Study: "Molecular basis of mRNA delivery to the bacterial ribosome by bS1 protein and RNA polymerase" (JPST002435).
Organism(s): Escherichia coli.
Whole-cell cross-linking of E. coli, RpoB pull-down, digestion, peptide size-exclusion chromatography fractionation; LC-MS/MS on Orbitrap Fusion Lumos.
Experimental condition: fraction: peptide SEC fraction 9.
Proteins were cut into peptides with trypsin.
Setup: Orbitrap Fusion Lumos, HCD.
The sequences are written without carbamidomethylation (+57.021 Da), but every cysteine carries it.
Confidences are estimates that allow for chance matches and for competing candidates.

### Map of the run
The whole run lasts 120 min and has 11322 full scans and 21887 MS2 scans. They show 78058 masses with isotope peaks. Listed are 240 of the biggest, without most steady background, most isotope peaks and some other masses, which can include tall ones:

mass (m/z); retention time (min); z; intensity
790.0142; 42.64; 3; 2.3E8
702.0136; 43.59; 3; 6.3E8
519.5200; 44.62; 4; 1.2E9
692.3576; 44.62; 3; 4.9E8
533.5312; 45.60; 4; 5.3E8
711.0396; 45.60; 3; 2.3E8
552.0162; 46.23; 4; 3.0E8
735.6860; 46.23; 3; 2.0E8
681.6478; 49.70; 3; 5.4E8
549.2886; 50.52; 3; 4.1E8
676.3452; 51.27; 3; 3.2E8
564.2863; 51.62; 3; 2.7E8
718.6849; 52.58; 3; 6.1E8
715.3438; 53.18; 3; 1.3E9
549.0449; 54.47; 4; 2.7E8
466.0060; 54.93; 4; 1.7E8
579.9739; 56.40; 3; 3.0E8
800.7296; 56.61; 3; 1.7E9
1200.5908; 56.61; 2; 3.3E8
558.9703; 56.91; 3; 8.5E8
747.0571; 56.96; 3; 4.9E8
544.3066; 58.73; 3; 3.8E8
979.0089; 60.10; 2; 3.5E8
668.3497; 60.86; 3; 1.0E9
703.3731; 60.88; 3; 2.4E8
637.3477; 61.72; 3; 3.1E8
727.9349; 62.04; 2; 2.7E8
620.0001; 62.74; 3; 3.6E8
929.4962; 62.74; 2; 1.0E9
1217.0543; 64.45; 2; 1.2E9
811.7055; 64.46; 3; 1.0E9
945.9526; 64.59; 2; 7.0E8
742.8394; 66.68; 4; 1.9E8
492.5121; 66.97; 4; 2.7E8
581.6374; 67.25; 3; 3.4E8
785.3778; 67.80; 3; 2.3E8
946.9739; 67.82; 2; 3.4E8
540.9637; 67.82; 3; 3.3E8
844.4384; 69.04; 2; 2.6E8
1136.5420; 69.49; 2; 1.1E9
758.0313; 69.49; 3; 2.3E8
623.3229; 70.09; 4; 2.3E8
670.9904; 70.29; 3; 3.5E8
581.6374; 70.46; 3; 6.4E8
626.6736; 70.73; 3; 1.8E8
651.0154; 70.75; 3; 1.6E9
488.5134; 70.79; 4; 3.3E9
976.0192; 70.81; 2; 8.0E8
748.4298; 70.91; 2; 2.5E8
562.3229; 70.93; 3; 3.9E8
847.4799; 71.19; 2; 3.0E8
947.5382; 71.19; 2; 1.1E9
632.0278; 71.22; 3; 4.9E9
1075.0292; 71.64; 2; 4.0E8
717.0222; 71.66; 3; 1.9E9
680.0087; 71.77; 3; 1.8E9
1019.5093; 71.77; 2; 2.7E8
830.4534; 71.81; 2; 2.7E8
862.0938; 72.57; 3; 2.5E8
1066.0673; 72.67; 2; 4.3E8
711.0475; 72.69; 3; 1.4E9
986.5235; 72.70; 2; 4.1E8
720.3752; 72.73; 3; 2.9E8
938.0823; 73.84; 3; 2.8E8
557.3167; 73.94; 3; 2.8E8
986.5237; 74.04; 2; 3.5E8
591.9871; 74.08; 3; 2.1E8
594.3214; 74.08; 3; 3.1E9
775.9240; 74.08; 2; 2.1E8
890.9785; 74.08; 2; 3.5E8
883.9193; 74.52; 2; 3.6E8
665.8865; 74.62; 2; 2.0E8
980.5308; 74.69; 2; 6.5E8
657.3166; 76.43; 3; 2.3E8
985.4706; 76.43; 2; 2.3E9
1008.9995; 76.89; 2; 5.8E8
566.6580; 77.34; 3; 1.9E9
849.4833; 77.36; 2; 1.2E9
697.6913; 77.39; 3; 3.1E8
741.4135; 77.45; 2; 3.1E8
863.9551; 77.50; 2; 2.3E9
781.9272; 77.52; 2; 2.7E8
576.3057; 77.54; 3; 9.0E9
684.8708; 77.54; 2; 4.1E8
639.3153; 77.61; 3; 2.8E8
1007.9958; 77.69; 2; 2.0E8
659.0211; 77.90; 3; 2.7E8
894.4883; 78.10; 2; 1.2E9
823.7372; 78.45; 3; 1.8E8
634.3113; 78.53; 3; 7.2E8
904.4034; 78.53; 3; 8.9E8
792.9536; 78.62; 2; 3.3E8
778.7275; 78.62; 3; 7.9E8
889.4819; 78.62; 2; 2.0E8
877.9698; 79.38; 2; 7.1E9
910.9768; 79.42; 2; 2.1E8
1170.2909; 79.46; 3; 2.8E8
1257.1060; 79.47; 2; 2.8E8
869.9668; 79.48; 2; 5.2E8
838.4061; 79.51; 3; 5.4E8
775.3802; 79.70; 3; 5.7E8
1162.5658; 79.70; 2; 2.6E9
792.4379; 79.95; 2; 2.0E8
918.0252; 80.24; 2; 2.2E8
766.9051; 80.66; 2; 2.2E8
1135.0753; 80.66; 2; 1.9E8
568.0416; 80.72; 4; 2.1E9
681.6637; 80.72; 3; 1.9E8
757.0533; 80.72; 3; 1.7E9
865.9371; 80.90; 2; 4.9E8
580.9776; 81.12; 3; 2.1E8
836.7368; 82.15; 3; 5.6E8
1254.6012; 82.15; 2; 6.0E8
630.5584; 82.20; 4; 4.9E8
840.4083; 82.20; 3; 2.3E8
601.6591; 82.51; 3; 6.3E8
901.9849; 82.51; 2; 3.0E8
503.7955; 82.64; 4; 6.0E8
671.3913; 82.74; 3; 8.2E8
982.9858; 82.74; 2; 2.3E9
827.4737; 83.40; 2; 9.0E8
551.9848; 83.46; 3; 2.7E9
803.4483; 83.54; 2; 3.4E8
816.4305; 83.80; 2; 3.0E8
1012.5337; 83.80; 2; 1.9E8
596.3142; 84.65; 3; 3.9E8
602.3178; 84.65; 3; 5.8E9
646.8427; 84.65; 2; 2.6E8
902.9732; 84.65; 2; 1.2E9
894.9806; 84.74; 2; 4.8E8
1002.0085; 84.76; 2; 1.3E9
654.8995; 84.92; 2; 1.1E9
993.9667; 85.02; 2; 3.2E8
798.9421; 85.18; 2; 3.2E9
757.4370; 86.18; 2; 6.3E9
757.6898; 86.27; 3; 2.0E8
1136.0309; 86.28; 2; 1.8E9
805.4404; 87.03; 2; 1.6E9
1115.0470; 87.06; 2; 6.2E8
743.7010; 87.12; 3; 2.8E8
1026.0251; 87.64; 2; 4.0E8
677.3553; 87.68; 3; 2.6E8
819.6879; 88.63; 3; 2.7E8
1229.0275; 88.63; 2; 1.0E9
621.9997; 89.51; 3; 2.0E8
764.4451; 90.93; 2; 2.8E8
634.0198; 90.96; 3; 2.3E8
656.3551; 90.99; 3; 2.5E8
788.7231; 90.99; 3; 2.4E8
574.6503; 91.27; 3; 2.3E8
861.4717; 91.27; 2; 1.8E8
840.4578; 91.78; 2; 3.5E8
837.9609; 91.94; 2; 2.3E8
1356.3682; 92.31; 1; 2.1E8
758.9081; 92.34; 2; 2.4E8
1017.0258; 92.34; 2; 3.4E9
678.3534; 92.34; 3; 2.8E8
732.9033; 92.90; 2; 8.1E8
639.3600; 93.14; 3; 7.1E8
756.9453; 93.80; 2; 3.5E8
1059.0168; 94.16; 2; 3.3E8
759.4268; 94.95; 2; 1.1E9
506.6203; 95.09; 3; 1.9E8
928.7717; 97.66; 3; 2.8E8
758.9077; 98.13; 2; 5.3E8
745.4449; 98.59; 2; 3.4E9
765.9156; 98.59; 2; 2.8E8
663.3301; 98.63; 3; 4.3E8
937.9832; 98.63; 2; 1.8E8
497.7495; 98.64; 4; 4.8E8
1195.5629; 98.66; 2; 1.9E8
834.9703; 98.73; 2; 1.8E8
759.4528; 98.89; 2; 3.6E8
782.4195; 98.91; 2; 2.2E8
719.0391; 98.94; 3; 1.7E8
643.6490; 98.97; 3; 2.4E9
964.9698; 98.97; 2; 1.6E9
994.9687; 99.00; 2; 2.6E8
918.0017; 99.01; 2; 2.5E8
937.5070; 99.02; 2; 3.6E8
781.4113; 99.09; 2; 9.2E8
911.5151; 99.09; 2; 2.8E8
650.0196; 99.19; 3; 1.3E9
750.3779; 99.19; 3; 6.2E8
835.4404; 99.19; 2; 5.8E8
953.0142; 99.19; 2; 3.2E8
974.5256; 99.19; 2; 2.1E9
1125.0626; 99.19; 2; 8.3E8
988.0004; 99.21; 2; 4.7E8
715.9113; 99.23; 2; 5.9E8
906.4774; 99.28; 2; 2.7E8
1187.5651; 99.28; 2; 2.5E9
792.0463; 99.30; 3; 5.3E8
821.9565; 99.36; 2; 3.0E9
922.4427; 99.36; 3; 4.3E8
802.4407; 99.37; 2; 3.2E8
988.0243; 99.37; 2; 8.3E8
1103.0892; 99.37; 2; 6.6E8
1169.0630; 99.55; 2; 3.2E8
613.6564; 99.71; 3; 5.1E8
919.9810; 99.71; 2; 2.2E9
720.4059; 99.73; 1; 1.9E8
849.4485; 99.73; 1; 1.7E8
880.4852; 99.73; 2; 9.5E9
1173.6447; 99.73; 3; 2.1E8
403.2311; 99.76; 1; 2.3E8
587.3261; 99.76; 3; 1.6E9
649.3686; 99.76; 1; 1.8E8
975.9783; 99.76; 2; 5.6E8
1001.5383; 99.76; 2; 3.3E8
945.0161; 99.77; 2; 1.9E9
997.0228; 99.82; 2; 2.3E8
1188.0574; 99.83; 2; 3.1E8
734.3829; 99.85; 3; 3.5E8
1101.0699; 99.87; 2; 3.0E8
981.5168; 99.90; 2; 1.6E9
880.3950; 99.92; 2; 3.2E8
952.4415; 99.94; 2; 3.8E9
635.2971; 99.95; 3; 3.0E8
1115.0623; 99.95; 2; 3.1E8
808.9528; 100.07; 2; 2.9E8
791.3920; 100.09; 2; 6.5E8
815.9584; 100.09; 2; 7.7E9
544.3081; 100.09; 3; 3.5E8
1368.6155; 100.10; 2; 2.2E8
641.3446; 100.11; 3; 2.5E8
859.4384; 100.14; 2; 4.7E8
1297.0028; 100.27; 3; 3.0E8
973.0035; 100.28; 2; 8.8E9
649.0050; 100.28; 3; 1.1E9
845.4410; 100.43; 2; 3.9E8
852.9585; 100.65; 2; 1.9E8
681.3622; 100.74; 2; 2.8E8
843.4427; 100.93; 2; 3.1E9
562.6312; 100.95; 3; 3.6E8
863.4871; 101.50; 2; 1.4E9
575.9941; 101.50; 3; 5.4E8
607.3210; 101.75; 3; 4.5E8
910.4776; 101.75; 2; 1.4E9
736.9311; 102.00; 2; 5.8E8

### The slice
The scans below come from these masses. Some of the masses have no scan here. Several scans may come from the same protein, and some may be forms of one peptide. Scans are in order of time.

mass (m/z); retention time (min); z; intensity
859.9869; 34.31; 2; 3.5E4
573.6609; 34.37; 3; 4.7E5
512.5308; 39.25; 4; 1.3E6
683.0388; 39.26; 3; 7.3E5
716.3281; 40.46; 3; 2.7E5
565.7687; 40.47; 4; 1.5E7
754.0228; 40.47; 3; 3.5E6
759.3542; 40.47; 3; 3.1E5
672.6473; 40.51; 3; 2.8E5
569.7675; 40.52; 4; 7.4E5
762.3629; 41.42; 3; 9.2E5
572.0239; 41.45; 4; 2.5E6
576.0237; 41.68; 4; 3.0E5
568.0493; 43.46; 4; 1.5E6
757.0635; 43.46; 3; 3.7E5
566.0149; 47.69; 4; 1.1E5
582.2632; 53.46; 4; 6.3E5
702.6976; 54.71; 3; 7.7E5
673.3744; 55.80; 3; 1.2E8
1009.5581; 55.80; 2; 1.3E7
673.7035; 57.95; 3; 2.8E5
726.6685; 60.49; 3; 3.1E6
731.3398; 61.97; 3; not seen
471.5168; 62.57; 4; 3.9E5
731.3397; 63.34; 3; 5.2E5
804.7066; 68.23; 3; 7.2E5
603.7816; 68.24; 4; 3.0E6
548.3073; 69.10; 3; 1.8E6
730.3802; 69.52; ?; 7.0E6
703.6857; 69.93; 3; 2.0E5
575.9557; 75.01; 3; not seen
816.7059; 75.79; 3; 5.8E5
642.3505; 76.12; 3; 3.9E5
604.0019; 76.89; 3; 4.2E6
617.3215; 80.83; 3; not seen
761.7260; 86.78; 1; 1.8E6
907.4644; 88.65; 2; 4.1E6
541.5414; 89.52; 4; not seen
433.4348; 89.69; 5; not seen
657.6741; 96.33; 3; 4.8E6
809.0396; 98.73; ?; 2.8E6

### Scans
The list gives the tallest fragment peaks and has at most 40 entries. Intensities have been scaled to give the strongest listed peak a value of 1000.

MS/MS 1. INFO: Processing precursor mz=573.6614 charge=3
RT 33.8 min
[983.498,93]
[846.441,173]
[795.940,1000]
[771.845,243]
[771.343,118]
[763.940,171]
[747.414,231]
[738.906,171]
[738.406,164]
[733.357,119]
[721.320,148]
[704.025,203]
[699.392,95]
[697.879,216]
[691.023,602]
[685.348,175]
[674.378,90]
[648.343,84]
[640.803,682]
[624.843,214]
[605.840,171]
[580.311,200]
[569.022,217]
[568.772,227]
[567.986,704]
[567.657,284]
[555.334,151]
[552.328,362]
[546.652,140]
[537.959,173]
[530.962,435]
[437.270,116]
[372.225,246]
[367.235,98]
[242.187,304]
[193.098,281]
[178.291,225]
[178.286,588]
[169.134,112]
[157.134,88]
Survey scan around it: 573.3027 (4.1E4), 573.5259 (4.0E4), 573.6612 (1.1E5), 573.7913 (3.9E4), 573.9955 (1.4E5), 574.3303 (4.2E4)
Ion assignments:
* 372.225 = y3
* 437.270 = b8++
* 530.962 = y14+++
* 552.328 = precursor-CH4SO+++
* 567.657 = precursor-H2O+++
* 567.986 = precursor-NH3+++
* 624.843 = b11++
* 648.343 = y11++
* 674.378 = b12++
* 697.879 = y12++
* 733.357 = y6
* 738.406 = y13-H2O++
* 738.906 = y13-NH3++
* 747.414 = y13++
* 763.940 = y14-CH4SO++
* 795.940 = y14++
* 846.441 = y7
* 983.498 = y8
Interpretation: KPVVLQAHLDM(+15.99)VPQK - high, 99%
From: Cytosol non-specific dipeptidase (pepD, P15288)

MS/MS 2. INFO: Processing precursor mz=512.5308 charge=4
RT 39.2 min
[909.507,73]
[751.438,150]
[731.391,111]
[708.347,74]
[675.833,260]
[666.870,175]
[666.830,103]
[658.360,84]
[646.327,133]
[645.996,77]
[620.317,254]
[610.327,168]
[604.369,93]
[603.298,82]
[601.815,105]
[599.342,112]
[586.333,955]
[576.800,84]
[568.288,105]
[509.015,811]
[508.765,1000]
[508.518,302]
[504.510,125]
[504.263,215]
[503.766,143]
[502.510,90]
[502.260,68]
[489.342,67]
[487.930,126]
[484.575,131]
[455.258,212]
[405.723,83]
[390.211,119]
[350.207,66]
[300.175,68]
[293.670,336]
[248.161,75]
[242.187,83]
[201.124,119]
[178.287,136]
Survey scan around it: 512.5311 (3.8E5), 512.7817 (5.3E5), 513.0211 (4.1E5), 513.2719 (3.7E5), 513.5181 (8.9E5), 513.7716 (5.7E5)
Ion assignments:
* 293.670 = y5++
* 390.211 = y3
* 487.930 = b12+++
* 586.333 = y5
* 601.815 = b10-NH3++
* 610.327 = b10++
* 658.360 = b11-NH3++
* 666.870 = b11++
* 731.391 = b12++
Interpretation: QVQHELKLENIEPVQSR - fairly high, 90%
From: Ribosomal RNA small subunit methyltransferase G (rsmG, P0A6U7)

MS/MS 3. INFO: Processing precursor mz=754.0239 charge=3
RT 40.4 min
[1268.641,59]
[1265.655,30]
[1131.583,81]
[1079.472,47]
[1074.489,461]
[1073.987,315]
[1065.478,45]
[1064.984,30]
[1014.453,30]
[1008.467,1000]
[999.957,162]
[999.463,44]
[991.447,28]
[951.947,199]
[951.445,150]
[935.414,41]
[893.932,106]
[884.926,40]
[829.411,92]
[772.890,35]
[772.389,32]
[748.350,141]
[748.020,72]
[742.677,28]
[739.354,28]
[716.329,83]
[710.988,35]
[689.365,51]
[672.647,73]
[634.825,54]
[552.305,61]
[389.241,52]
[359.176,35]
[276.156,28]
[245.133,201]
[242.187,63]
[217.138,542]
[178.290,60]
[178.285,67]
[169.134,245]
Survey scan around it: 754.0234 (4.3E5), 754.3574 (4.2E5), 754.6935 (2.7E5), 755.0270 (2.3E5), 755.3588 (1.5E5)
Ion assignments:
* 217.138 = a2
* 245.133 = b2
* 276.156 = y2
* 359.176 = b3
* 389.241 = y3
* 552.305 = y4
* 634.825 = y11++
* 672.647 = y17+++
* 689.365 = y5
* 716.329 = y18+++
* 748.020 = precursor-H2O+++
* 748.350 = precursor-NH3+++
* 772.389 = y13++
* 772.890 = y13++ iso1
* 829.411 = y14++
* 884.926 = y15-H2O++
* 893.932 = y15++
* 951.445 = y16++
* 951.947 = y16++ iso1
* 999.463 = y17-H2O++
* 999.957 = y17-NH3++
* 1008.467 = y17++
* 1064.984 = y18-H2O++
* 1065.478 = y18-NH3++
* 1073.987 = y18++
* 1074.489 = y18++ iso1
* 1131.583 = y10
* 1268.641 = y11
Interpretation: IMNDENFQHGGTNIHYLEK - high, 99%
From: Biotin carboxylase (accC, P24182)

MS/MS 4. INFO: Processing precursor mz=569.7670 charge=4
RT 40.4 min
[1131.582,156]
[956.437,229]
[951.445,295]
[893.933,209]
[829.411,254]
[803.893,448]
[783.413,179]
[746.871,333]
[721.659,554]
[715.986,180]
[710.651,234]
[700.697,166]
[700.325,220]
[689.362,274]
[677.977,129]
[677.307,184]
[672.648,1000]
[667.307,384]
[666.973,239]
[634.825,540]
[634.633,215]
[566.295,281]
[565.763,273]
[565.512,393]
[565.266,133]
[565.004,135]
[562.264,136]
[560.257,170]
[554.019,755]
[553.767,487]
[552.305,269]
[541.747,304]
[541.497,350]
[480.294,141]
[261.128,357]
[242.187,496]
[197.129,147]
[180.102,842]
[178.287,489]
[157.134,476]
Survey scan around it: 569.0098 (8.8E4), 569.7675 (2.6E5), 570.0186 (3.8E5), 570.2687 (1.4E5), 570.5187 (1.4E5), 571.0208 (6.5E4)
Compared with scan 3, this peptide measures about 15.99 Da heavier. Recurring here: scan 3's y4, y5, y10, y11++, y14++, y15++, y16++ and y17+++. Shifted by that mass, divided by the ion's charge: scan 3's b2 to 261.128, y18+++ to 721.659.
Ion assignments:
* 197.129 = b2-CH4SO
* 261.128 = b2
* 541.497 = y18++++
* 541.747 = y18++++ iso1
* 552.305 = y4
* 553.767 = precursor-CH4SO++++
* 554.019 = precursor-CH4SO++++ iso1
* 565.266 = precursor-H2O++++
* 565.512 = precursor-NH3++++
* 565.763 = precursor-NH3++++ iso1
* 566.295 = y10++
* 634.633 = y16+++
* 634.825 = y11++
* 672.648 = y17+++
* 689.362 = y5
* 710.651 = b18+++
* 721.659 = y18+++
* 829.411 = y14++
* 893.933 = y15++
* 951.445 = y16++
* 1131.582 = y10
Interpretation: IM(+15.99)NDENFQHGGTNIHYLEK - high, 99%
From: Biotin carboxylase (accC, P24182)

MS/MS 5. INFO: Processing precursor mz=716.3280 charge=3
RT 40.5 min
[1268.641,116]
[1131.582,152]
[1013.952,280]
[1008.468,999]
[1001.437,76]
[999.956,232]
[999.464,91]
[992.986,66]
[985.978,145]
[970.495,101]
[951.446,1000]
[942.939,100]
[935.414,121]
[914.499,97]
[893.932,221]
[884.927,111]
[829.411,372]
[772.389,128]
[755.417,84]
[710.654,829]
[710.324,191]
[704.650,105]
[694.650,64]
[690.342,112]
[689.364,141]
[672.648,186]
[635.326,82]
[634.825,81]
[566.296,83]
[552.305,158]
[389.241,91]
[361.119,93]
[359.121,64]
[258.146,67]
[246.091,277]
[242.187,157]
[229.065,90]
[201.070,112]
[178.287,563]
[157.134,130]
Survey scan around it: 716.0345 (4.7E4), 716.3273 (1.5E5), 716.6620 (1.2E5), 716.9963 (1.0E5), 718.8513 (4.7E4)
Relative to scan 3, the neutral mass is about 113.09 Da lighter. The two peak together, so the shorter may have broken off the longer in the ion source. Recurring here: scan 3's y11, y11++, y13++, y14++, y15++, y16++, y17++ and y17+++. Moved by the same mass: that scan's b3 to 246.091 (b2 here).
Ion assignments:
* 229.065 = b2-NH3
* 246.091 = b2
* 258.146 = y2-H2O
* 359.121 = internal NDE
* 361.119 = b3
* 389.241 = y3
* 552.305 = y4
* 566.296 = y10++
* 634.825 = y11++
* 635.326 = y11++ iso1
* 672.648 = y17+++
* 689.364 = y5
* 690.342 = y12-NH3++
* 710.324 = precursor-H2O+++
* 710.654 = precursor-NH3+++
* 772.389 = y13++
* 829.411 = y14++
* 884.927 = y15-H2O++
* 893.932 = y15++
* 942.939 = y16-NH3++
* 951.446 = y16++
* 999.464 = y17-H2O++
* 999.956 = y17-NH3++
* 1008.468 = y17++
* 1131.582 = y10
* 1268.641 = y11
Interpretation: MNDENFQHGGTNIHYLEK - high, 99%
From: Biotin carboxylase (accC, P24182)

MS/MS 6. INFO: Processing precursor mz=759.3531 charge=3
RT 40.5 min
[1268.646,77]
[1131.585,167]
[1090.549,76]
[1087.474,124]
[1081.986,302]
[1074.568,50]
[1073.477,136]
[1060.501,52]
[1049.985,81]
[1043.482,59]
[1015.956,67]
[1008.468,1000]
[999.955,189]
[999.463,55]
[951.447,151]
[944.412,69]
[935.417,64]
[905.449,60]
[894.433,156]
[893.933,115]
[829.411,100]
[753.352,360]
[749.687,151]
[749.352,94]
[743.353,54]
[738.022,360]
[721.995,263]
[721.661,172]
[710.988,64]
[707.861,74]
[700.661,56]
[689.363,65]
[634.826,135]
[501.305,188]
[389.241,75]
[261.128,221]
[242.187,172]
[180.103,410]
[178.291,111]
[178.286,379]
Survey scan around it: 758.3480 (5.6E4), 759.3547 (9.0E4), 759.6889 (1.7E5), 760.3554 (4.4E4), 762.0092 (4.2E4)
The same neutral mass as scan 4, at another charge and at about the same time. Shared peaks include that scan's b2, y5, y10, y11++, y14++, y15++, y16++ and y18+++.
Ion assignments:
* 261.128 = b2
* 389.241 = y3
* 634.826 = y11++
* 689.363 = y5
* 721.661 = y18+++
* 721.995 = y18+++ iso1
* 738.022 = precursor-CH4SO+++
* 753.352 = precursor-H2O+++
* 829.411 = y14++
* 893.933 = y15++
* 894.433 = y15++ iso1
* 944.412 = b16++
* 951.447 = y16++
* 999.463 = y17-H2O++
* 999.955 = y17-NH3++
* 1008.468 = y17++
* 1049.985 = y18-CH4SO++
* 1073.477 = y18-NH3++
* 1074.568 = y9
* 1081.986 = y18++
* 1131.585 = y10
* 1268.646 = y11
Interpretation: IM(+15.99)NDENFQHGGTNIHYLEK - high, 99%
From: Biotin carboxylase (accC, P24182)

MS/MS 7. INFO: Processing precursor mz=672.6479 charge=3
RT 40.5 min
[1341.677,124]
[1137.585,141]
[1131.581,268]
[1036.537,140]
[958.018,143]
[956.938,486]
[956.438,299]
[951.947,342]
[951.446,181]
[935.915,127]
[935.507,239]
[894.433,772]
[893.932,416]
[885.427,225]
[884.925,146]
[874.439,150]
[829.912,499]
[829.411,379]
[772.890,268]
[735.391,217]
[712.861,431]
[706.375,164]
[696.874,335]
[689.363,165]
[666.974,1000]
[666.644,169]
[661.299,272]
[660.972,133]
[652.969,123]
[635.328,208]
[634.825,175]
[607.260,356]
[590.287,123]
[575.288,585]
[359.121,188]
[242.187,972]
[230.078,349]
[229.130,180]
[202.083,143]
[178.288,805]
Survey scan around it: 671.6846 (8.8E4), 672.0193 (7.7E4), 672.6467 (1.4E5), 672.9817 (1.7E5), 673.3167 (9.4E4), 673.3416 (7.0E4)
Relative to scan 5, the neutral mass is about 131.04 Da lighter. Shared peaks include scan 5's y5, y10, y11++, y14++, y15++ and y16++. Shifted by that mass: that scan's b3 to 230.078 (b2 here).
Ion assignments:
* 202.083 = a2
* 230.078 = b2
* 359.121 = b3
* 634.825 = y11++
* 635.328 = y11++ iso1
* 666.644 = precursor-H2O+++
* 666.974 = precursor-NH3+++
* 689.363 = y5
* 829.411 = y14++
* 829.912 = y14++ iso1
* 884.925 = y15-H2O++
* 885.427 = y15-NH3++
* 893.932 = y15++
* 894.433 = y15++ iso1
* 951.446 = y16++
* 951.947 = y16++ iso1
* 1131.581 = y10
Interpretation: NDENFQHGGTNIHYLEK - fairly high, 90%
From: Biotin carboxylase (accC, P24182)

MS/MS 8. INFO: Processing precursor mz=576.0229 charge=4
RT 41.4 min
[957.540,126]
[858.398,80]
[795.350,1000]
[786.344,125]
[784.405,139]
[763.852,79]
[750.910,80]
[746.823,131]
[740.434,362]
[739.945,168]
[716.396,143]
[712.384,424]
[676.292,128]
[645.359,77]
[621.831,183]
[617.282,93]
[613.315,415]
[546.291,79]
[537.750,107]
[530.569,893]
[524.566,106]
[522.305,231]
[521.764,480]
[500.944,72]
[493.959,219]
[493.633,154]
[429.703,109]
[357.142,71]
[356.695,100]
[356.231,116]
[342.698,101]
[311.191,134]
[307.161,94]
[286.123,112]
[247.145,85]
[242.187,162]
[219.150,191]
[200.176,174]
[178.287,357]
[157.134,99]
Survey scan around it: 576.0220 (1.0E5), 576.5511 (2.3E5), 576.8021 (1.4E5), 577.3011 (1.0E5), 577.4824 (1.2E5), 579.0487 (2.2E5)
Ion assignments:
* 307.161 = b6++
* 356.231 = b4
* 356.695 = b7++
* 357.142 = internal PGSD
* 530.569 = y15+++
* 613.315 = b6
* 617.282 = y11++
* 712.384 = b7
* 746.823 = y14++
* 786.344 = y15-H2O++
* 795.350 = y15++
Interpretation: KAGVPCVPGSDGPLGDDM(+15.99)DKNR - low, 60%
From: Biotin carboxylase (accC, P24182), if the peptide is right

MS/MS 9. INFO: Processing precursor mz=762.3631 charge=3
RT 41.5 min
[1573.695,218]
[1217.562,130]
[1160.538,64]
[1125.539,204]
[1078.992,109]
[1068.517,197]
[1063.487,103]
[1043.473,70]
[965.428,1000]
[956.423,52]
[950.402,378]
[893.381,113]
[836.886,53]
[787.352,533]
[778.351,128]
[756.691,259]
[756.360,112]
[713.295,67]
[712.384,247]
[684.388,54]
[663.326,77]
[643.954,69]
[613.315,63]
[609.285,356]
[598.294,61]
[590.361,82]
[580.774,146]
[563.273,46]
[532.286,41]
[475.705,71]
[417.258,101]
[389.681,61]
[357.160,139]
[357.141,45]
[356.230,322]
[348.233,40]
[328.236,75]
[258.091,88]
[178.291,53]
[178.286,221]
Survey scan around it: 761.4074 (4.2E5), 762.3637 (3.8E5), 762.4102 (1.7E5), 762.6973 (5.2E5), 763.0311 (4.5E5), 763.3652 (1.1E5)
Ion assignments:
* 258.091 = internal PC
* 328.236 = a4
* 356.230 = b4
* 357.141 = internal PGSD
* 357.160 = internal VPC
* 389.681 = y6++
* 417.258 = y3
* 475.705 = y8++
* 532.286 = y4
* 563.273 = b12++
* 580.774 = y10++
* 609.285 = y11++
* 613.315 = b6
* 663.326 = y5
* 684.388 = a7
* 712.384 = b7
* 756.360 = precursor-H2O+++
* 756.691 = precursor-NH3+++
* 778.351 = y6
* 787.352 = y15++
* 836.886 = y16++
* 893.381 = y7
* 950.402 = y8
* 956.423 = y18-H2O++
* 965.428 = y18++
* 1043.473 = y20++
* 1063.487 = y9
* 1068.517 = b11
* 1078.992 = y21++
* 1125.539 = b12
* 1160.538 = y10
* 1217.562 = y11
* 1573.695 = y15
Interpretation: KAGVPCVPGSDGPLGDDMDKNR - high, 99%
From: Biotin carboxylase (accC, P24182)

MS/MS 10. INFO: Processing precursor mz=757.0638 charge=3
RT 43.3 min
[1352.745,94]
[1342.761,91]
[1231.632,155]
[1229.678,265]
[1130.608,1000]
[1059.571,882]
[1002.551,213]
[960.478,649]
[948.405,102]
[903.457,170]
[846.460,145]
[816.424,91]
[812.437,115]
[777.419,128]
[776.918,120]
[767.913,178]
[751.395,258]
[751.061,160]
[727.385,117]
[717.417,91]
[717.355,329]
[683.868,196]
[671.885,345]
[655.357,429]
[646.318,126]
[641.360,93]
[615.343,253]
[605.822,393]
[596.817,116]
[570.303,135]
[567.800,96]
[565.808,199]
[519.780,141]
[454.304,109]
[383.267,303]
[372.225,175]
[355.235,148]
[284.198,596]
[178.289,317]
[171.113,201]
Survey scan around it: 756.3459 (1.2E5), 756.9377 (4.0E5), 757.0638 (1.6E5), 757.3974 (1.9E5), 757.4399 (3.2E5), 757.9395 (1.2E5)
Ion assignments:
* 519.780 = b9++
* 570.303 = b10++
* 596.817 = b11-H2O++
* 605.822 = b11++
* 646.318 = y5
* 655.357 = b12++
* 683.868 = b13++
* 717.355 = y6
* 727.385 = b14++
* 751.061 = precursor-H2O+++
* 751.395 = precursor-NH3+++
* 767.913 = b15-H2O++
* 776.918 = b15++
* 777.419 = b15++ iso1
* 812.437 = b16++
* 816.424 = y7
* 903.457 = y8
* 960.478 = y9
* 1231.632 = y12
Interpretation: SLGQHRYPVTAVGSVAEDNLR - fairly high, 90%
From: PTS system glucitol/sorbitol-specific EIIA component (srlB, P05706)

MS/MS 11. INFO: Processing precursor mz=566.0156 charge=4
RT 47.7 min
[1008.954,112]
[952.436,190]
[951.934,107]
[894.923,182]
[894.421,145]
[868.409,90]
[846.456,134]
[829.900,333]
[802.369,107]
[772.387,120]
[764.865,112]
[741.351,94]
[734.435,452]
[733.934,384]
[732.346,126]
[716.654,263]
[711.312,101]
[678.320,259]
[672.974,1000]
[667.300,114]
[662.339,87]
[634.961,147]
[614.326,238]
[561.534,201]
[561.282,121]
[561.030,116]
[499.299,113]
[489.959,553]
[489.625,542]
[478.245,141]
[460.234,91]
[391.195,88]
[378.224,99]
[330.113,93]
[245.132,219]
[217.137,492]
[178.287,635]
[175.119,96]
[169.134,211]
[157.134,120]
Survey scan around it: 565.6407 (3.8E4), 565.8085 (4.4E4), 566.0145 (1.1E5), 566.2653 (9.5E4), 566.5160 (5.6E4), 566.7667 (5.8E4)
Relative to scan 3, the neutral mass is about 0.98 Da heavier. Recurring here: scan 3's b2 and y13++. Moved by the same mass, divided by the ion's charge: that scan's y14++ to 829.900, y15++ to 894.421, y16++ to 951.934, y17++ to 1008.954, y17+++ to 672.974.
Ion assignments:
* 217.137 = a2
* 245.132 = b2
* 634.961 = y16+++
* 672.974 = y17+++
* 716.654 = y18+++
* 772.387 = y13++
* 829.900 = y14++
* 894.421 = y15++
* 894.923 = y15++ iso1
* 951.934 = y16++
* 952.436 = y16++ iso1
* 1008.954 = y17++
Interpretation: IMNDEN(+0.98)FQHGGTNIHYLEK - low, 60%; IMNDENFQHGGTN(+0.98)IHYLEK - very low, 5%
The doubt is over which residue is modified.
From: Biotin carboxylase (accC, P24182), if the peptide is right

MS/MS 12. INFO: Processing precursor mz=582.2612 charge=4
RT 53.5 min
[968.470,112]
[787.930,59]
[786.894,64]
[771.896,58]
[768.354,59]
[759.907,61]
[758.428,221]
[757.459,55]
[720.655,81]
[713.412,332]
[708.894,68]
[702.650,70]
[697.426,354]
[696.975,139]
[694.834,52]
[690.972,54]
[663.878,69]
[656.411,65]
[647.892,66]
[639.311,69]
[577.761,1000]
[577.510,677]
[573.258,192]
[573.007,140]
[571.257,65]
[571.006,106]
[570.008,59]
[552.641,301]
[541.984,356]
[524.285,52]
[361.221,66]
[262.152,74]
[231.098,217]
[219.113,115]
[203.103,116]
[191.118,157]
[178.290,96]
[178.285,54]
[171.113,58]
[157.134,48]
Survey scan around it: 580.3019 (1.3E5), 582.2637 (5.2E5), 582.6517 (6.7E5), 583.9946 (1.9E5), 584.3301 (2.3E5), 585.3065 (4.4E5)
Ion assignments: no ion series assigned
Interpretation: not identified

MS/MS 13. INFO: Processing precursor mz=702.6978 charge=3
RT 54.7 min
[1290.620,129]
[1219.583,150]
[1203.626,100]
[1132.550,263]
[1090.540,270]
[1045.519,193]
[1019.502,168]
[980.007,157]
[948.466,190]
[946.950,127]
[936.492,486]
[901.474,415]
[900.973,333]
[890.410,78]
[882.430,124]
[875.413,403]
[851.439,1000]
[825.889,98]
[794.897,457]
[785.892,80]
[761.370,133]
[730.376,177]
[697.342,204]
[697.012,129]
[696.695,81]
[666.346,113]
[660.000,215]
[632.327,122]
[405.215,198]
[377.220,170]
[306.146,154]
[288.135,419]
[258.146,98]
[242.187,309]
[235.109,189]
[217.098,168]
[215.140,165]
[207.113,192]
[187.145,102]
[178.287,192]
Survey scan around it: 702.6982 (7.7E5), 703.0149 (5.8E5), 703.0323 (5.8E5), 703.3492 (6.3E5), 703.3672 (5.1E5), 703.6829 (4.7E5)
Ion assignments:
* 207.113 = a2
* 217.098 = b2-H2O
* 235.109 = b2
* 258.146 = internal SAV
* 288.135 = b3-H2O
* 306.146 = b3
* 377.220 = a4
* 405.215 = b4
* 666.346 = y14++
* 696.695 = precursor-H2O+++
* 730.376 = y15++
* 785.892 = y16-H2O++
* 794.897 = y16++
* 851.439 = y17++
* 900.973 = y18++
* 901.474 = y18++ iso1
* 936.492 = y19++
* 948.466 = y9
* 980.007 = y20++
* 1019.502 = y10
* 1090.540 = y11
* 1203.626 = y12
Interpretation: FSAVLEQGAIAAGSDDKAIDK - high, 99%
From: Putative NAD(P)H nitroreductase YdjA (ydjA, P0ACY2)

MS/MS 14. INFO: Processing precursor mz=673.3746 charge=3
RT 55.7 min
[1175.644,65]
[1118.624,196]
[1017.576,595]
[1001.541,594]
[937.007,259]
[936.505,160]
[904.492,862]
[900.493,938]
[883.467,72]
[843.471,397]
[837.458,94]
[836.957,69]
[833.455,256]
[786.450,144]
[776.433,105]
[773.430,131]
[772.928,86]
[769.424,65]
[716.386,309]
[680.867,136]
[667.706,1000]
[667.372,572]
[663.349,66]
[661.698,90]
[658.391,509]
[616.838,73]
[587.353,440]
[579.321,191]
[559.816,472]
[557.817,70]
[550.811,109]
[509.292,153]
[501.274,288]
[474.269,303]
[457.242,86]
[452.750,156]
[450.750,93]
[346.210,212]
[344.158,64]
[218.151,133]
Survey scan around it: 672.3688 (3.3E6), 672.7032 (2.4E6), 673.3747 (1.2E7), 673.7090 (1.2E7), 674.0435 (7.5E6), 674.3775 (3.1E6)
Ion assignments:
* 218.151 = y2
* 344.158 = internal TGGQ
* 346.210 = y3
* 450.750 = y9++
* 452.750 = b9++
* 457.242 = y4-NH3
* 474.269 = y4
* 501.274 = y10++
* 509.292 = b10++
* 550.811 = b11-H2O++
* 557.817 = y11++
* 559.816 = b11++
* 579.321 = b12-H2O++
* 587.353 = y5
* 616.838 = b13++
* 658.391 = y6
* 663.349 = b6
* 667.372 = precursor-H2O+++
* 667.706 = precursor-NH3+++
* 680.867 = b14++
* 716.386 = b15++
* 769.424 = y7-NH3
* 772.928 = b16++
* 773.430 = b16++ iso1
* 776.433 = b7
* 786.450 = y7
* 833.455 = b8
* 836.957 = b17++
* 837.458 = b17++ iso1
* 843.471 = y8
* 883.467 = y9-NH3
* 900.493 = y9
* 904.492 = b9
* 936.505 = b19++
* 937.007 = b19++ iso1
* 1001.541 = y10
* 1017.576 = b10
* 1118.624 = b11
* 1175.644 = b12
Interpretation: KGYINSLGALTGGQALQQAK - high, 99%
From: Isocitrate lyase (aceA, P0A9G6)

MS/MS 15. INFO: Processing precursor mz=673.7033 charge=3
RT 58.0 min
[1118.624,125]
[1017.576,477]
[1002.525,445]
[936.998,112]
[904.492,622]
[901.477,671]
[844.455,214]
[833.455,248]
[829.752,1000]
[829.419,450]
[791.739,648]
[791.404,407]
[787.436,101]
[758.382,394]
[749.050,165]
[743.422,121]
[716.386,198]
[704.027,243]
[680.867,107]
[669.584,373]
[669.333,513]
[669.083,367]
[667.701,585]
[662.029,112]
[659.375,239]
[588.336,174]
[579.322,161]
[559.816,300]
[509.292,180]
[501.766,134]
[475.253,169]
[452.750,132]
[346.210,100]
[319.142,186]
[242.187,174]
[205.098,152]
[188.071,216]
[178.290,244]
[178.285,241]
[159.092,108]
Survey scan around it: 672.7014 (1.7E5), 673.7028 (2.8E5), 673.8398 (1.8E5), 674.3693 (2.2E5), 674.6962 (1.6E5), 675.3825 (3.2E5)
Against scan 14, the neutral mass is about 0.99 Da heavier. The peaks in common include that scan's b9++, b10, b10++, b11, b11++, b14++, b15++ and y3. Shifted by that mass, divided by the ion's charge: that scan's b19++ to 936.998, y4 to 475.253, y5 to 588.336, y6 to 659.375, y7 to 787.436.
Ion assignments:
* 346.210 = y3
* 452.750 = b9++
* 475.253 = y4
* 501.766 = y10++
* 509.292 = b10++
* 559.816 = b11++
* 579.322 = b12-H2O++
* 588.336 = y5
* 659.375 = y6
* 667.701 = precursor-H2O+++
* 680.867 = b14++
* 716.386 = b15++
* 787.436 = y7
* 833.455 = b8
* 844.455 = y8
* 901.477 = y9
* 904.492 = b9
* 936.998 = b19++
* 1002.525 = y10
* 1017.576 = b10
* 1118.624 = b11
Interpretation: KGYINSLGALTGGQALQ(+0.98)QAK - fairly high, 95%; KGYINSLGALTGGQALQQ(+0.98)AK - very low, 5%
The doubt is over which residue is modified.
From: Isocitrate lyase (aceA, P0A9G6)

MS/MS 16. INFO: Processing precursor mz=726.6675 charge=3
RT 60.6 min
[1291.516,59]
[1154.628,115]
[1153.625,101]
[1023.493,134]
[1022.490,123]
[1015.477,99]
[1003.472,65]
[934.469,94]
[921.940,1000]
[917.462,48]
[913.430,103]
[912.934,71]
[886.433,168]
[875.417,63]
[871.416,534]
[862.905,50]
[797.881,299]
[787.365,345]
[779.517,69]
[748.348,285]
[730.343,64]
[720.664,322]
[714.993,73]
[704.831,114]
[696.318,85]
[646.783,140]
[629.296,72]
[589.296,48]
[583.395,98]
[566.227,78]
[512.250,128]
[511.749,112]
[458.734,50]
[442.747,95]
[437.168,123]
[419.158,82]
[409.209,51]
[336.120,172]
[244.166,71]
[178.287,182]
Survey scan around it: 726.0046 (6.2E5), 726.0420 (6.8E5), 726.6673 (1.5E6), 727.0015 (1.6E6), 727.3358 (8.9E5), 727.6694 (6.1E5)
Ion assignments:
* 336.120 = b3
* 409.209 = y3
* 419.158 = b4-H2O
* 437.168 = b4
* 566.227 = b5-H2O
* 629.296 = y5
* 646.783 = b11++
* 696.318 = b12++
* 704.831 = y12++
* 720.664 = precursor-H2O+++
* 730.343 = y6
* 748.348 = y13++
* 787.365 = y7
* 797.881 = y14++
* 862.905 = y15-NH3++
* 871.416 = y15++
* 886.433 = y8
* 912.934 = y16-H2O++
* 913.430 = y16-NH3++
* 921.940 = y16++
* 1003.472 = y17++
* 1015.477 = y9
Interpretation: DGYTFVSHQQEVGTGYFDK - high, 99%
From: Isocitrate lyase (aceA, P0A9G6)
Likely interfering peptide: RLVITPVDGSDPYEEM(+15.99)IPK (3+, m/z 725.71): y2 244.166, b5 583.395, b7 779.517, y8 1022.490, b11 1153.625

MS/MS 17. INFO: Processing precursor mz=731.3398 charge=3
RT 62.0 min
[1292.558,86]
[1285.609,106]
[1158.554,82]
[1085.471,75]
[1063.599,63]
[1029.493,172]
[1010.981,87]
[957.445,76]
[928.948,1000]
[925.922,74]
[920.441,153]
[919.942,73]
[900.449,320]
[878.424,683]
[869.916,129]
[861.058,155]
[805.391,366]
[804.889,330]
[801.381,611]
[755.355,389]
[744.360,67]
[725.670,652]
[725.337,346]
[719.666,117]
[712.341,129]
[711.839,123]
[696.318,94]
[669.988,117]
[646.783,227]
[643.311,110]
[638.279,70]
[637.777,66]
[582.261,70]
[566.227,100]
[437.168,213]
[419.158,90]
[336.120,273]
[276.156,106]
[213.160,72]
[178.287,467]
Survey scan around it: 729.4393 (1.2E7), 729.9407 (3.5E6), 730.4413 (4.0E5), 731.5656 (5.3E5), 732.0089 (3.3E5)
Ion assignments: no ion series assigned
Interpretation: no reliable match

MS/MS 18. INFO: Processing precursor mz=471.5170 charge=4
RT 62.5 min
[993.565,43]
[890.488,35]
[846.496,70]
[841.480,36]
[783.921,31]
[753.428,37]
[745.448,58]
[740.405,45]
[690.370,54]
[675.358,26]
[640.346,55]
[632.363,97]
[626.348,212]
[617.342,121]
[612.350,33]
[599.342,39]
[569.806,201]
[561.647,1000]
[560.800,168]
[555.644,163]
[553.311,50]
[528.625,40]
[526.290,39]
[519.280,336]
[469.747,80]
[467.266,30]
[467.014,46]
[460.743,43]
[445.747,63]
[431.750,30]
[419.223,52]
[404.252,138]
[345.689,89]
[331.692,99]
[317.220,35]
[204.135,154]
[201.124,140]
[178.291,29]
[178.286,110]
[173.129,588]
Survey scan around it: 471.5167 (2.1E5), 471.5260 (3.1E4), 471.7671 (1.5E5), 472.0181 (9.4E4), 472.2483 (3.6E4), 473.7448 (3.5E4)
Ion assignments:
* 173.129 = a2
* 201.124 = b2
* 204.135 = y2
* 317.220 = y3
* 404.252 = y4
* 445.747 = b8++
* 467.014 = precursor-H2O++++
* 467.266 = precursor-H2O++++ iso1
* 519.280 = y5
* 528.625 = y14+++
* 560.800 = b10-H2O++
* 561.647 = y15+++
* 569.806 = b10++
* 599.342 = y16+++
* 617.342 = b11-H2O++
* 626.348 = b11++
* 632.363 = y6
* 740.405 = b13++
* 745.448 = y7
* 753.428 = b7
* 783.921 = b14++
* 846.496 = y8
* 890.488 = b8
* 993.565 = y9
Interpretation: SIVRPEAHFTLLDSLGK - high, 99%
From: Ribosomal RNA small subunit methyltransferase G (rsmG, P0A6U7)

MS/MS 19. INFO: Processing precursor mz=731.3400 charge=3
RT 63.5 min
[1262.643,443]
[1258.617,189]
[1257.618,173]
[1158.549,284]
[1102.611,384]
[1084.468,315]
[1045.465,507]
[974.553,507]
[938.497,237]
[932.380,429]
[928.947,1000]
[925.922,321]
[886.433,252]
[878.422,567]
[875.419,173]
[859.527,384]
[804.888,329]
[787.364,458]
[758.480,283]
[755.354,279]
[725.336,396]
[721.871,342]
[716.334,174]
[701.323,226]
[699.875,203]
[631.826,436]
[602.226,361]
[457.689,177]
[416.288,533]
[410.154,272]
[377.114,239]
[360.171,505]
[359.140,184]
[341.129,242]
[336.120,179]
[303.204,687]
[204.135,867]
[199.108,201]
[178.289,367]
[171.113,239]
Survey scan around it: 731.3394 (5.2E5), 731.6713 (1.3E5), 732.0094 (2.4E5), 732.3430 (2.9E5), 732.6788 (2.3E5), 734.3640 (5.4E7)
Ion assignments:
* 336.120 = b3
* 725.336 = precursor-H2O+++
* 755.354 = y13++
* 787.364 = y7
* 804.888 = y14++
* 878.422 = y15++
* 886.433 = y8
* 928.947 = y16++
Interpretation: DGYTFVSHQQE(+14.02)VGTGYFDK - very low, 35%
From: Isocitrate lyase (aceA, P0A9G6), if the peptide is right

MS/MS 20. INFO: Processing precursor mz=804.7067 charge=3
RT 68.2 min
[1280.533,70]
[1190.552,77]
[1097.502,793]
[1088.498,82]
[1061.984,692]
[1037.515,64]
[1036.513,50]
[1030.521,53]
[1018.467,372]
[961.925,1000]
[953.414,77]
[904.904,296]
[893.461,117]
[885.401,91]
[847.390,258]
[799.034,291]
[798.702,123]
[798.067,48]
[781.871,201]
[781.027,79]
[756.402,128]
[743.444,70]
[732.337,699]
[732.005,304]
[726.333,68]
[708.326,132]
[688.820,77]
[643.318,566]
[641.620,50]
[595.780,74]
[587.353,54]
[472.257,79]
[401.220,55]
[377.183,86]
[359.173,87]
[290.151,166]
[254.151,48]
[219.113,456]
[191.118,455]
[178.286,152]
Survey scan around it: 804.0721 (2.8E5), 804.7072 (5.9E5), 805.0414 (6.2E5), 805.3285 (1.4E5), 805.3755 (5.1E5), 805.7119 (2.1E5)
Ion assignments:
* 191.118 = a2
* 219.113 = b2
* 290.151 = b3
* 359.173 = b4-H2O
* 377.183 = b4
* 472.257 = b5-H2O
* 595.780 = y10++
* 643.318 = y6
* 688.820 = y11++
* 708.326 = y18+++
* 732.005 = y19+++
* 732.337 = y12++
* 756.402 = y7
* 781.027 = y20+++
* 781.871 = y13++
* 798.702 = precursor-H2O+++
* 799.034 = precursor-NH3+++
* 847.390 = y14++
* 885.401 = b15++
* 893.461 = y8
* 904.904 = y15++
* 961.925 = y16++
* 1018.467 = y17++
* 1030.521 = y9
* 1061.984 = y18++
* 1088.498 = y19-H2O++
* 1097.502 = y19++
* 1190.552 = y10
Interpretation: AFASLNDMVSWCHHLPGEQGR - high, 99%
From: Ribosomal RNA small subunit methyltransferase G (rsmG, P0A6U7)

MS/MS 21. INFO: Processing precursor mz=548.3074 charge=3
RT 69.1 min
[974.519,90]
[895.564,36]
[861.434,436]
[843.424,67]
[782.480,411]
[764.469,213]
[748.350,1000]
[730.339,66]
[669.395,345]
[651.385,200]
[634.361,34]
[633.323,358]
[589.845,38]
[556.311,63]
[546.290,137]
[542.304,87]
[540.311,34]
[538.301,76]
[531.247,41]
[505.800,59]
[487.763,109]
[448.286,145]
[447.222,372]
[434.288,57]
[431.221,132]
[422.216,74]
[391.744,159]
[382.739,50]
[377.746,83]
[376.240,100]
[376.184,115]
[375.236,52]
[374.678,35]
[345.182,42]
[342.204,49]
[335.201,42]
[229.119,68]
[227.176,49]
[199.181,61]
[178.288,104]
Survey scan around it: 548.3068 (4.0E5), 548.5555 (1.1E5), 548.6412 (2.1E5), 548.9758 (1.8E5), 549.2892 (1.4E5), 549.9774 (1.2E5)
Ion assignments:
* 199.181 = internal LL-CO
* 227.176 = internal LL
* 229.119 = internal LD
* 335.201 = b6++
* 342.204 = internal LLD
* 374.678 = y7++
* 376.184 = y3
* 382.739 = b7-H2O++
* 391.744 = b7++
* 422.216 = y8-H2O++
* 431.221 = y8++
* 447.222 = y4
* 448.286 = b8++
* 487.763 = y9++
* 505.800 = b9++
* 538.301 = b5-H2O
* 540.311 = b10-H2O++
* 542.304 = precursor-H2O+++
* 546.290 = y5
* 556.311 = b5
* 589.845 = b11-H2O++
* 633.323 = y6
* 651.385 = b6-H2O
* 669.395 = b6
* 730.339 = y7-H2O
* 748.350 = y7
* 764.469 = b7-H2O
* 782.480 = b7
* 843.424 = y8-H2O
* 861.434 = y8
* 895.564 = b8
* 974.519 = y9
Interpretation: EKNLALLLDSVANDK - high, 99%
From: Cytosol non-specific dipeptidase (pepD, P15288)

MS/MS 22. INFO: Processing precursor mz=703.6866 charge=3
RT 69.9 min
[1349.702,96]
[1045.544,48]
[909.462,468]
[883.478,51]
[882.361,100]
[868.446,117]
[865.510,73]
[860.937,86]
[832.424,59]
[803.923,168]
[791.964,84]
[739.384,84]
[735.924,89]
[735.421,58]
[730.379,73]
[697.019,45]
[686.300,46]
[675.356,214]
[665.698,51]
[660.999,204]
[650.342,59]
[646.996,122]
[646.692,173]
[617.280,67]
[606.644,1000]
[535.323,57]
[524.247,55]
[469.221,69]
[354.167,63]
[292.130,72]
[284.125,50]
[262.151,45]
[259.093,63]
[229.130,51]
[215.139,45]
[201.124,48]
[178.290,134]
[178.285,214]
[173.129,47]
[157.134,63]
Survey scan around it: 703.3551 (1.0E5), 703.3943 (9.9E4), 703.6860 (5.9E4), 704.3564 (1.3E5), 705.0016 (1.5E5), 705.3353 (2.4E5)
Ion assignments:
* 284.125 = internal PDA
* 292.130 = b3
* 469.221 = internal PGWQ
* 606.644 = y16+++
* 660.999 = y17+++
* 675.356 = y12++
* 730.379 = y13-H2O++
* 739.384 = y13++
* 832.424 = y14++
* 860.937 = y15++
* 865.510 = y7
* 909.462 = y16++
* 1349.702 = y12
Interpretation: GAYPGWQPDANSPVMHLVR(+14.02) - very low, 30%; GAYPGWQPD(+14.02)ANSPVMHLVR - very low, 5%
The doubt is over which residue is modified.
From: Cytosol non-specific dipeptidase (pepD, P15288), if the peptide is right

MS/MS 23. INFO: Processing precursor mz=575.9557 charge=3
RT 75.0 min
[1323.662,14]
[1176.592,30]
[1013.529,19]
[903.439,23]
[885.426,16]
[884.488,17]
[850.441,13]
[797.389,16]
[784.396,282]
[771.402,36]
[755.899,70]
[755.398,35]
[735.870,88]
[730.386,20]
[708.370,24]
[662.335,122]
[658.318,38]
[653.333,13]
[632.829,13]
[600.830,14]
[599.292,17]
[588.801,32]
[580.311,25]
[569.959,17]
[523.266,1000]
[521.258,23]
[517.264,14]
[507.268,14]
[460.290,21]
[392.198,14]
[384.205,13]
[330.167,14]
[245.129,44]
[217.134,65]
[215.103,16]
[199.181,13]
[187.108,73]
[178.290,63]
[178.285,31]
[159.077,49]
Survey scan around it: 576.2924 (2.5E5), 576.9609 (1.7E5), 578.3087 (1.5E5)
Ion assignments: no ion series assigned
Interpretation: no peptide assigned

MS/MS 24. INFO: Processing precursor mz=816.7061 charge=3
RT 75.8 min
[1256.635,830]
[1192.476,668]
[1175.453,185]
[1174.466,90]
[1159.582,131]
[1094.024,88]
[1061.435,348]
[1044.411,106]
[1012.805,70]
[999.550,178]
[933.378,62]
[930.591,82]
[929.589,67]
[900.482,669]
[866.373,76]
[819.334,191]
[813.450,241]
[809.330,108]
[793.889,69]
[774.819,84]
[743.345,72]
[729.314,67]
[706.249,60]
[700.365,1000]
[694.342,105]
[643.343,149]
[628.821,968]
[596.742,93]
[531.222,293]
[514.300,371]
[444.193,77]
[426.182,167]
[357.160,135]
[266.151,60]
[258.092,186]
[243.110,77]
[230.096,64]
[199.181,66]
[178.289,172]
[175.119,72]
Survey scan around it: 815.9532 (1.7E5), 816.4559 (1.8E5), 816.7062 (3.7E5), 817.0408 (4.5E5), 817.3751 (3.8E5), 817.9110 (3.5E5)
Ion assignments: no ion series assigned
Interpretation: unidentified

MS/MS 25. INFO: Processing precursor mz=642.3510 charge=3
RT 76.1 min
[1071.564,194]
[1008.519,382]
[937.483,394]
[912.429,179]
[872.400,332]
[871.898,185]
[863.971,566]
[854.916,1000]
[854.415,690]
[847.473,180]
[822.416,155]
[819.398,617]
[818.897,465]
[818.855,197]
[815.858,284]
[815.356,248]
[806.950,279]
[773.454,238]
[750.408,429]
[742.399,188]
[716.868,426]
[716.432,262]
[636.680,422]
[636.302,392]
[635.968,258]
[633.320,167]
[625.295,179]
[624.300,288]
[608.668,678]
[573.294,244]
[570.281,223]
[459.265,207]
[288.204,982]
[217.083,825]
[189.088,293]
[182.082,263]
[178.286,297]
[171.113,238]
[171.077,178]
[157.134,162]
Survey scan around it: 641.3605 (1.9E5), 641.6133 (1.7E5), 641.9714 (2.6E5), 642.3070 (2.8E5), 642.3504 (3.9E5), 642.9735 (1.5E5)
Ion assignments:
* 171.113 = a2
* 459.265 = b8++
* 573.294 = y10++
* 608.668 = y16+++
* 636.680 = precursor-NH3+++
* 750.408 = y13++
* 806.950 = y14++
* 863.971 = y15++
* 937.483 = y8
* 1008.519 = y9
Interpretation: TPNIQIIHAGLE(+14.02)CGLFK - very low, 35%
From: Cytosol non-specific dipeptidase (pepD, P15288), if the peptide is right

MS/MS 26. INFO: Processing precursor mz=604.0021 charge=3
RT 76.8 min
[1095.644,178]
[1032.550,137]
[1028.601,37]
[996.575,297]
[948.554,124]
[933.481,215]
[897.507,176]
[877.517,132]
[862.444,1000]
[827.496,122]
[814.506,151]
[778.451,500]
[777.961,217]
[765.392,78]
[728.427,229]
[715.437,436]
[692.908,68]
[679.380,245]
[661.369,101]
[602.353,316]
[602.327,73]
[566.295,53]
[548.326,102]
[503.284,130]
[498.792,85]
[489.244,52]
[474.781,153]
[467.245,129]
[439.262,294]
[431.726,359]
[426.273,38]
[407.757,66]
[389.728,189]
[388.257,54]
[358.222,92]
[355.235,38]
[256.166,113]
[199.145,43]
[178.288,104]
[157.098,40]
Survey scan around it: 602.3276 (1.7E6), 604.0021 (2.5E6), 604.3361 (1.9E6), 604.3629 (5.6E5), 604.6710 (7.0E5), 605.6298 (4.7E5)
Ion assignments:
* 199.145 = internal VV
* 389.728 = b7++
* 431.726 = y7++
* 439.262 = b8++
* 467.245 = y8++
* 474.781 = b9++
* 489.244 = y4
* 566.295 = b5
* 602.327 = y5
* 679.380 = b6
* 765.392 = y6
* 778.451 = b7
* 862.444 = y7
* 877.517 = b8
* 933.481 = y8
* 948.554 = b9
* 1032.550 = y9
Interpretation: HILDSIVVAPYLQGER - high, 99%
From: Ribosomal RNA small subunit methyltransferase G (rsmG, P0A6U7)
Likely interfering peptide: GVVVAIDKDVVLVDAGLK (3+, m/z 604.03): b2 157.098, b3 256.166, b4 355.235, y4 388.257, b5 426.273, y5 503.284, y6 602.353, y7 715.437, y8 814.506, b9 897.507, b10 996.575, y10 1028.601, b11 1095.644

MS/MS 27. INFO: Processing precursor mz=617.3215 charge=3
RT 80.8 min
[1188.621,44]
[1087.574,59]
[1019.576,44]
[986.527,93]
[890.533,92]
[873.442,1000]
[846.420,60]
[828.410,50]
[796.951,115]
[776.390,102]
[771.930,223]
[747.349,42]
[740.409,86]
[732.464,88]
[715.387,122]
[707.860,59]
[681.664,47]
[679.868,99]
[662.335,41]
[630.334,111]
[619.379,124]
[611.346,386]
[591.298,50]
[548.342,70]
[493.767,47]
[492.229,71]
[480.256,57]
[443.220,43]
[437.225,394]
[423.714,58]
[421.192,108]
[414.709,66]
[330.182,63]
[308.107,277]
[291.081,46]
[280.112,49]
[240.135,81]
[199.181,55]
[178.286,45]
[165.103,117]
Ion assignments:
* 280.112 = a2
* 308.107 = b2
* 421.192 = b3
* 437.225 = y7++
* 443.220 = y3
* 492.229 = b4
* 493.767 = y8++
* 591.298 = b5
* 630.334 = y11++
* 662.335 = b6
* 679.868 = y12++
* 715.387 = y13++
* 771.930 = y14++
* 776.390 = y6
* 846.420 = b8-H2O
* 873.442 = y7
* 986.527 = y8
* 1087.574 = y9
* 1188.621 = y10
Interpretation: FCLAVATTLPGYLHMR - high, 99%
From: Uncharacterized metal-dependent hydrolase YcfH (ycfH, P0AFQ9)
Likely interfering peptide: EKIFEALESALATATKK (3+, m/z 617.35): y5 548.342, y6 619.379, y7 732.464, y9 890.533, y10 1019.576

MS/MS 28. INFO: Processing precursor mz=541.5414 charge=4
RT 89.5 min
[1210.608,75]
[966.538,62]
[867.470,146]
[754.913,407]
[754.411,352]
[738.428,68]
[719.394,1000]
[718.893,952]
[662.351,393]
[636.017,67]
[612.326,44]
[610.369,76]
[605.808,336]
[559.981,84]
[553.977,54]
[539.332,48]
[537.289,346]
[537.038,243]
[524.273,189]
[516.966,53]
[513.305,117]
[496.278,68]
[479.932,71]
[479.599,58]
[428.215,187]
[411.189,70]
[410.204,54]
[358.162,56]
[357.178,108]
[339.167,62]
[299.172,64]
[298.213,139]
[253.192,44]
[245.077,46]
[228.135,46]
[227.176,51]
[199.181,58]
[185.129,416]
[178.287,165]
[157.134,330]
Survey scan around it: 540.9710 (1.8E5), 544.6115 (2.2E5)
Ion assignments:
* 516.966 = y12+++
* 537.038 = precursor-H2O++++
* 537.289 = precursor-NH3++++
* 559.981 = y13+++
* 612.326 = y9++
* 636.017 = y15+++
Interpretation: QEDIELLVHYFLHLHTR - fairly high, 90%
From: Putative uric acid sigma-54-dependent transcriptional regulator UacR (uacR, Q46802)

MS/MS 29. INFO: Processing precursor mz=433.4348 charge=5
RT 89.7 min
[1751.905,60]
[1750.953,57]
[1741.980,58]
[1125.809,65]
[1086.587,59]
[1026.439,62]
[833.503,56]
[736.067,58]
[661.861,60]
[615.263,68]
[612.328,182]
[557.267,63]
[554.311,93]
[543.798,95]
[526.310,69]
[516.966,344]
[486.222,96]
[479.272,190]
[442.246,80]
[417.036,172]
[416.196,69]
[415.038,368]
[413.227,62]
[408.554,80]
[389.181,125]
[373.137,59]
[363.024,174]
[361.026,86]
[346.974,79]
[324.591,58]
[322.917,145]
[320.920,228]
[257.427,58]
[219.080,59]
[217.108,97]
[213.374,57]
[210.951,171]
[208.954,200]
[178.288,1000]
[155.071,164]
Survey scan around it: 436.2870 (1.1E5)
Ion assignments:
* 373.137 = b3
* 408.554 = y9+++
* 413.227 = y3
* 479.272 = y11+++
* 486.222 = b4
* 516.966 = y12+++
* 526.310 = y4
* 543.798 = y8++
* 612.328 = y9++
* 615.263 = b5
* 661.861 = y10++
* 1086.587 = y8
Interpretation: QEDIELLVHYFLHLHTR - high, 99%
From: Putative uric acid sigma-54-dependent transcriptional regulator UacR (uacR, Q46802)

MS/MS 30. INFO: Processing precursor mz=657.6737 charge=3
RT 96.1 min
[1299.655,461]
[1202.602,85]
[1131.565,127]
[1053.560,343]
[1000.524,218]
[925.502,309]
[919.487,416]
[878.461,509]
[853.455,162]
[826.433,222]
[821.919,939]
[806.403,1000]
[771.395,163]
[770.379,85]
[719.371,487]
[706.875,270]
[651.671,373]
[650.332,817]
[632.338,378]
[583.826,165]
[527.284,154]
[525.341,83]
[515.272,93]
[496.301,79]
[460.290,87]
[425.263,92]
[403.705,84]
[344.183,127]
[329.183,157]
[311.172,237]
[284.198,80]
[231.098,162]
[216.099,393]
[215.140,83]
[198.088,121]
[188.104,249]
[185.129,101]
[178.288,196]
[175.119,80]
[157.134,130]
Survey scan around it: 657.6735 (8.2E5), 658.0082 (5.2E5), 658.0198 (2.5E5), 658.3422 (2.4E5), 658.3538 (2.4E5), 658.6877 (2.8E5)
Ion assignments:
* 175.119 = y1
* 188.104 = a2
* 198.088 = b2-H2O
* 215.140 = internal TI
* 216.099 = b2
* 231.098 = internal TE
* 311.172 = b3-H2O
* 329.183 = b3
* 344.183 = internal ITE
* 425.263 = y3
* 496.301 = y4
* 650.332 = y11++
* 651.671 = precursor-H2O+++
* 706.875 = y12++
* 771.395 = y13++
* 821.919 = y14++
* 853.455 = y7
* 878.461 = y15++
* 1000.524 = y8
* 1131.565 = y9
* 1202.602 = y10
* 1299.655 = y11
Interpretation: NTITELPAMFDELAHIR - high, 99%
From: DNA-binding transcriptional repressor YiaJ (yiaJ, P37671)
Likely interfering peptide: AIVQLEDGVQISSGDTLAR (3+, m/z 658.02): b2 185.129, b3 284.198, y4 460.290, b5 525.341, y6 632.338, y7 719.371, y8 806.403, b8 826.433, y9 919.487, b9 925.502, b10 1053.560

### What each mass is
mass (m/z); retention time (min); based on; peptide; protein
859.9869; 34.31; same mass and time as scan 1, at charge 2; KPVVLQAHLDM(+15.99)VPQK; pepD
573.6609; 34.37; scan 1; KPVVLQAHLDM(+15.99)VPQK; pepD
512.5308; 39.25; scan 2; QVQHELKLENIEPVQSR; rsmG
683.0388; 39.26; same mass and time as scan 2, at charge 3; QVQHELKLENIEPVQSR; rsmG
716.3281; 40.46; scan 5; MNDENFQHGGTNIHYLEK; accC
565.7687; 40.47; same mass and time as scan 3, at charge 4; IMNDENFQHGGTNIHYLEK; accC
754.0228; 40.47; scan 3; IMNDENFQHGGTNIHYLEK; accC
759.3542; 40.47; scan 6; IM(+15.99)NDENFQHGGTNIHYLEK; accC
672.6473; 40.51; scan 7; NDENFQHGGTNIHYLEK; accC
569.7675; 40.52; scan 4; IM(+15.99)NDENFQHGGTNIHYLEK; accC
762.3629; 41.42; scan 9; KAGVPCVPGSDGPLGDDMDKNR; accC
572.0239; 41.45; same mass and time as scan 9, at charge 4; KAGVPCVPGSDGPLGDDMDKNR; accC
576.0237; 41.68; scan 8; KAGVPCVPGSDGPLGDDM(+15.99)DKNR (uncertain); accC, if the peptide is right
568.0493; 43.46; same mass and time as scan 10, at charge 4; SLGQHRYPVTAVGSVAEDNLR; srlB
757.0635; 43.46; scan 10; SLGQHRYPVTAVGSVAEDNLR; srlB
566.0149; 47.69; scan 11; IMNDEN(+0.98)FQHGGTNIHYLEK (uncertain); accC, if the peptide is right
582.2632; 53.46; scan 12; not assigned; -
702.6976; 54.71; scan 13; FSAVLEQGAIAAGSDDKAIDK; ydjA
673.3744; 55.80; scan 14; KGYINSLGALTGGQALQQAK; aceA
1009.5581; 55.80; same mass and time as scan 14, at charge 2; KGYINSLGALTGGQALQQAK; aceA
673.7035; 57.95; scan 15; KGYINSLGALTGGQALQ(+0.98)QAK (site uncertain); aceA
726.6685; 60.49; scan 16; DGYTFVSHQQEVGTGYFDK; aceA
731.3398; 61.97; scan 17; not assigned; -
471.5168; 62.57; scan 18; SIVRPEAHFTLLDSLGK; rsmG
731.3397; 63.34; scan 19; DGYTFVSHQQE(+14.02)VGTGYFDK (only a guess); aceA, if the peptide is right
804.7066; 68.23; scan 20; AFASLNDMVSWCHHLPGEQGR; rsmG
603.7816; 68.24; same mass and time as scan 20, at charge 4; AFASLNDMVSWCHHLPGEQGR; rsmG
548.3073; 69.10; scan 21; EKNLALLLDSVANDK; pepD
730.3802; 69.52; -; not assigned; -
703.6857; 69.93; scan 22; GAYPGWQPDANSPVMHLVR(+14.02) (only a guess); pepD, if the peptide is right
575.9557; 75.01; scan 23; not assigned; -
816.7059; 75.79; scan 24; not assigned; -
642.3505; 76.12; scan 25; TPNIQIIHAGLE(+14.02)CGLFK (only a guess); pepD, if the peptide is right
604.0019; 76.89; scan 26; HILDSIVVAPYLQGER; rsmG
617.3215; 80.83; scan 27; FCLAVATTLPGYLHMR; ycfH
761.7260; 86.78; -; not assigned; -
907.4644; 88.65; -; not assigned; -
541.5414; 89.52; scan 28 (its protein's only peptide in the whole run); QEDIELLVHYFLHLHTR; uacR (rests on one peptide)
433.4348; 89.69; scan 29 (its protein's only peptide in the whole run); QEDIELLVHYFLHLHTR; uacR (rests on one peptide)
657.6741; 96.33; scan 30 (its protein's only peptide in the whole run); NTITELPAMFDELAHIR; yiaJ (rests on one peptide)
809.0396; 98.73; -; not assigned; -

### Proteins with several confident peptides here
- Scans 1 and 21: 2 peptides of Cytosol non-specific dipeptidase (pepD, P15288). These scans cover residues 69-83 and 295-309 of its 485 residues. Scans 22 and 25 may belong here too.
- Scans 2, 18, 20 and 26: 4 peptides of Ribosomal RNA small subunit methyltransferase G (rsmG, P0A6U7). These scans cover residues 53-68, 84-100, 107-123 and 140-160 of its 207 residues.
- Scans 3, 4, 5, 6, 7 and 9: 4 peptides of Biotin carboxylase (accC, P24182). These scans cover residues 125-146 and 424-442 of its 449 residues. Scans 8 and 11 may belong here too.
- Scans 14, 15 and 16: 2 peptides of Isocitrate lyase (aceA, P0A9G6). These scans cover residues 63-82 and 392-410 of its 434 residues. Scan 19 may belong here too.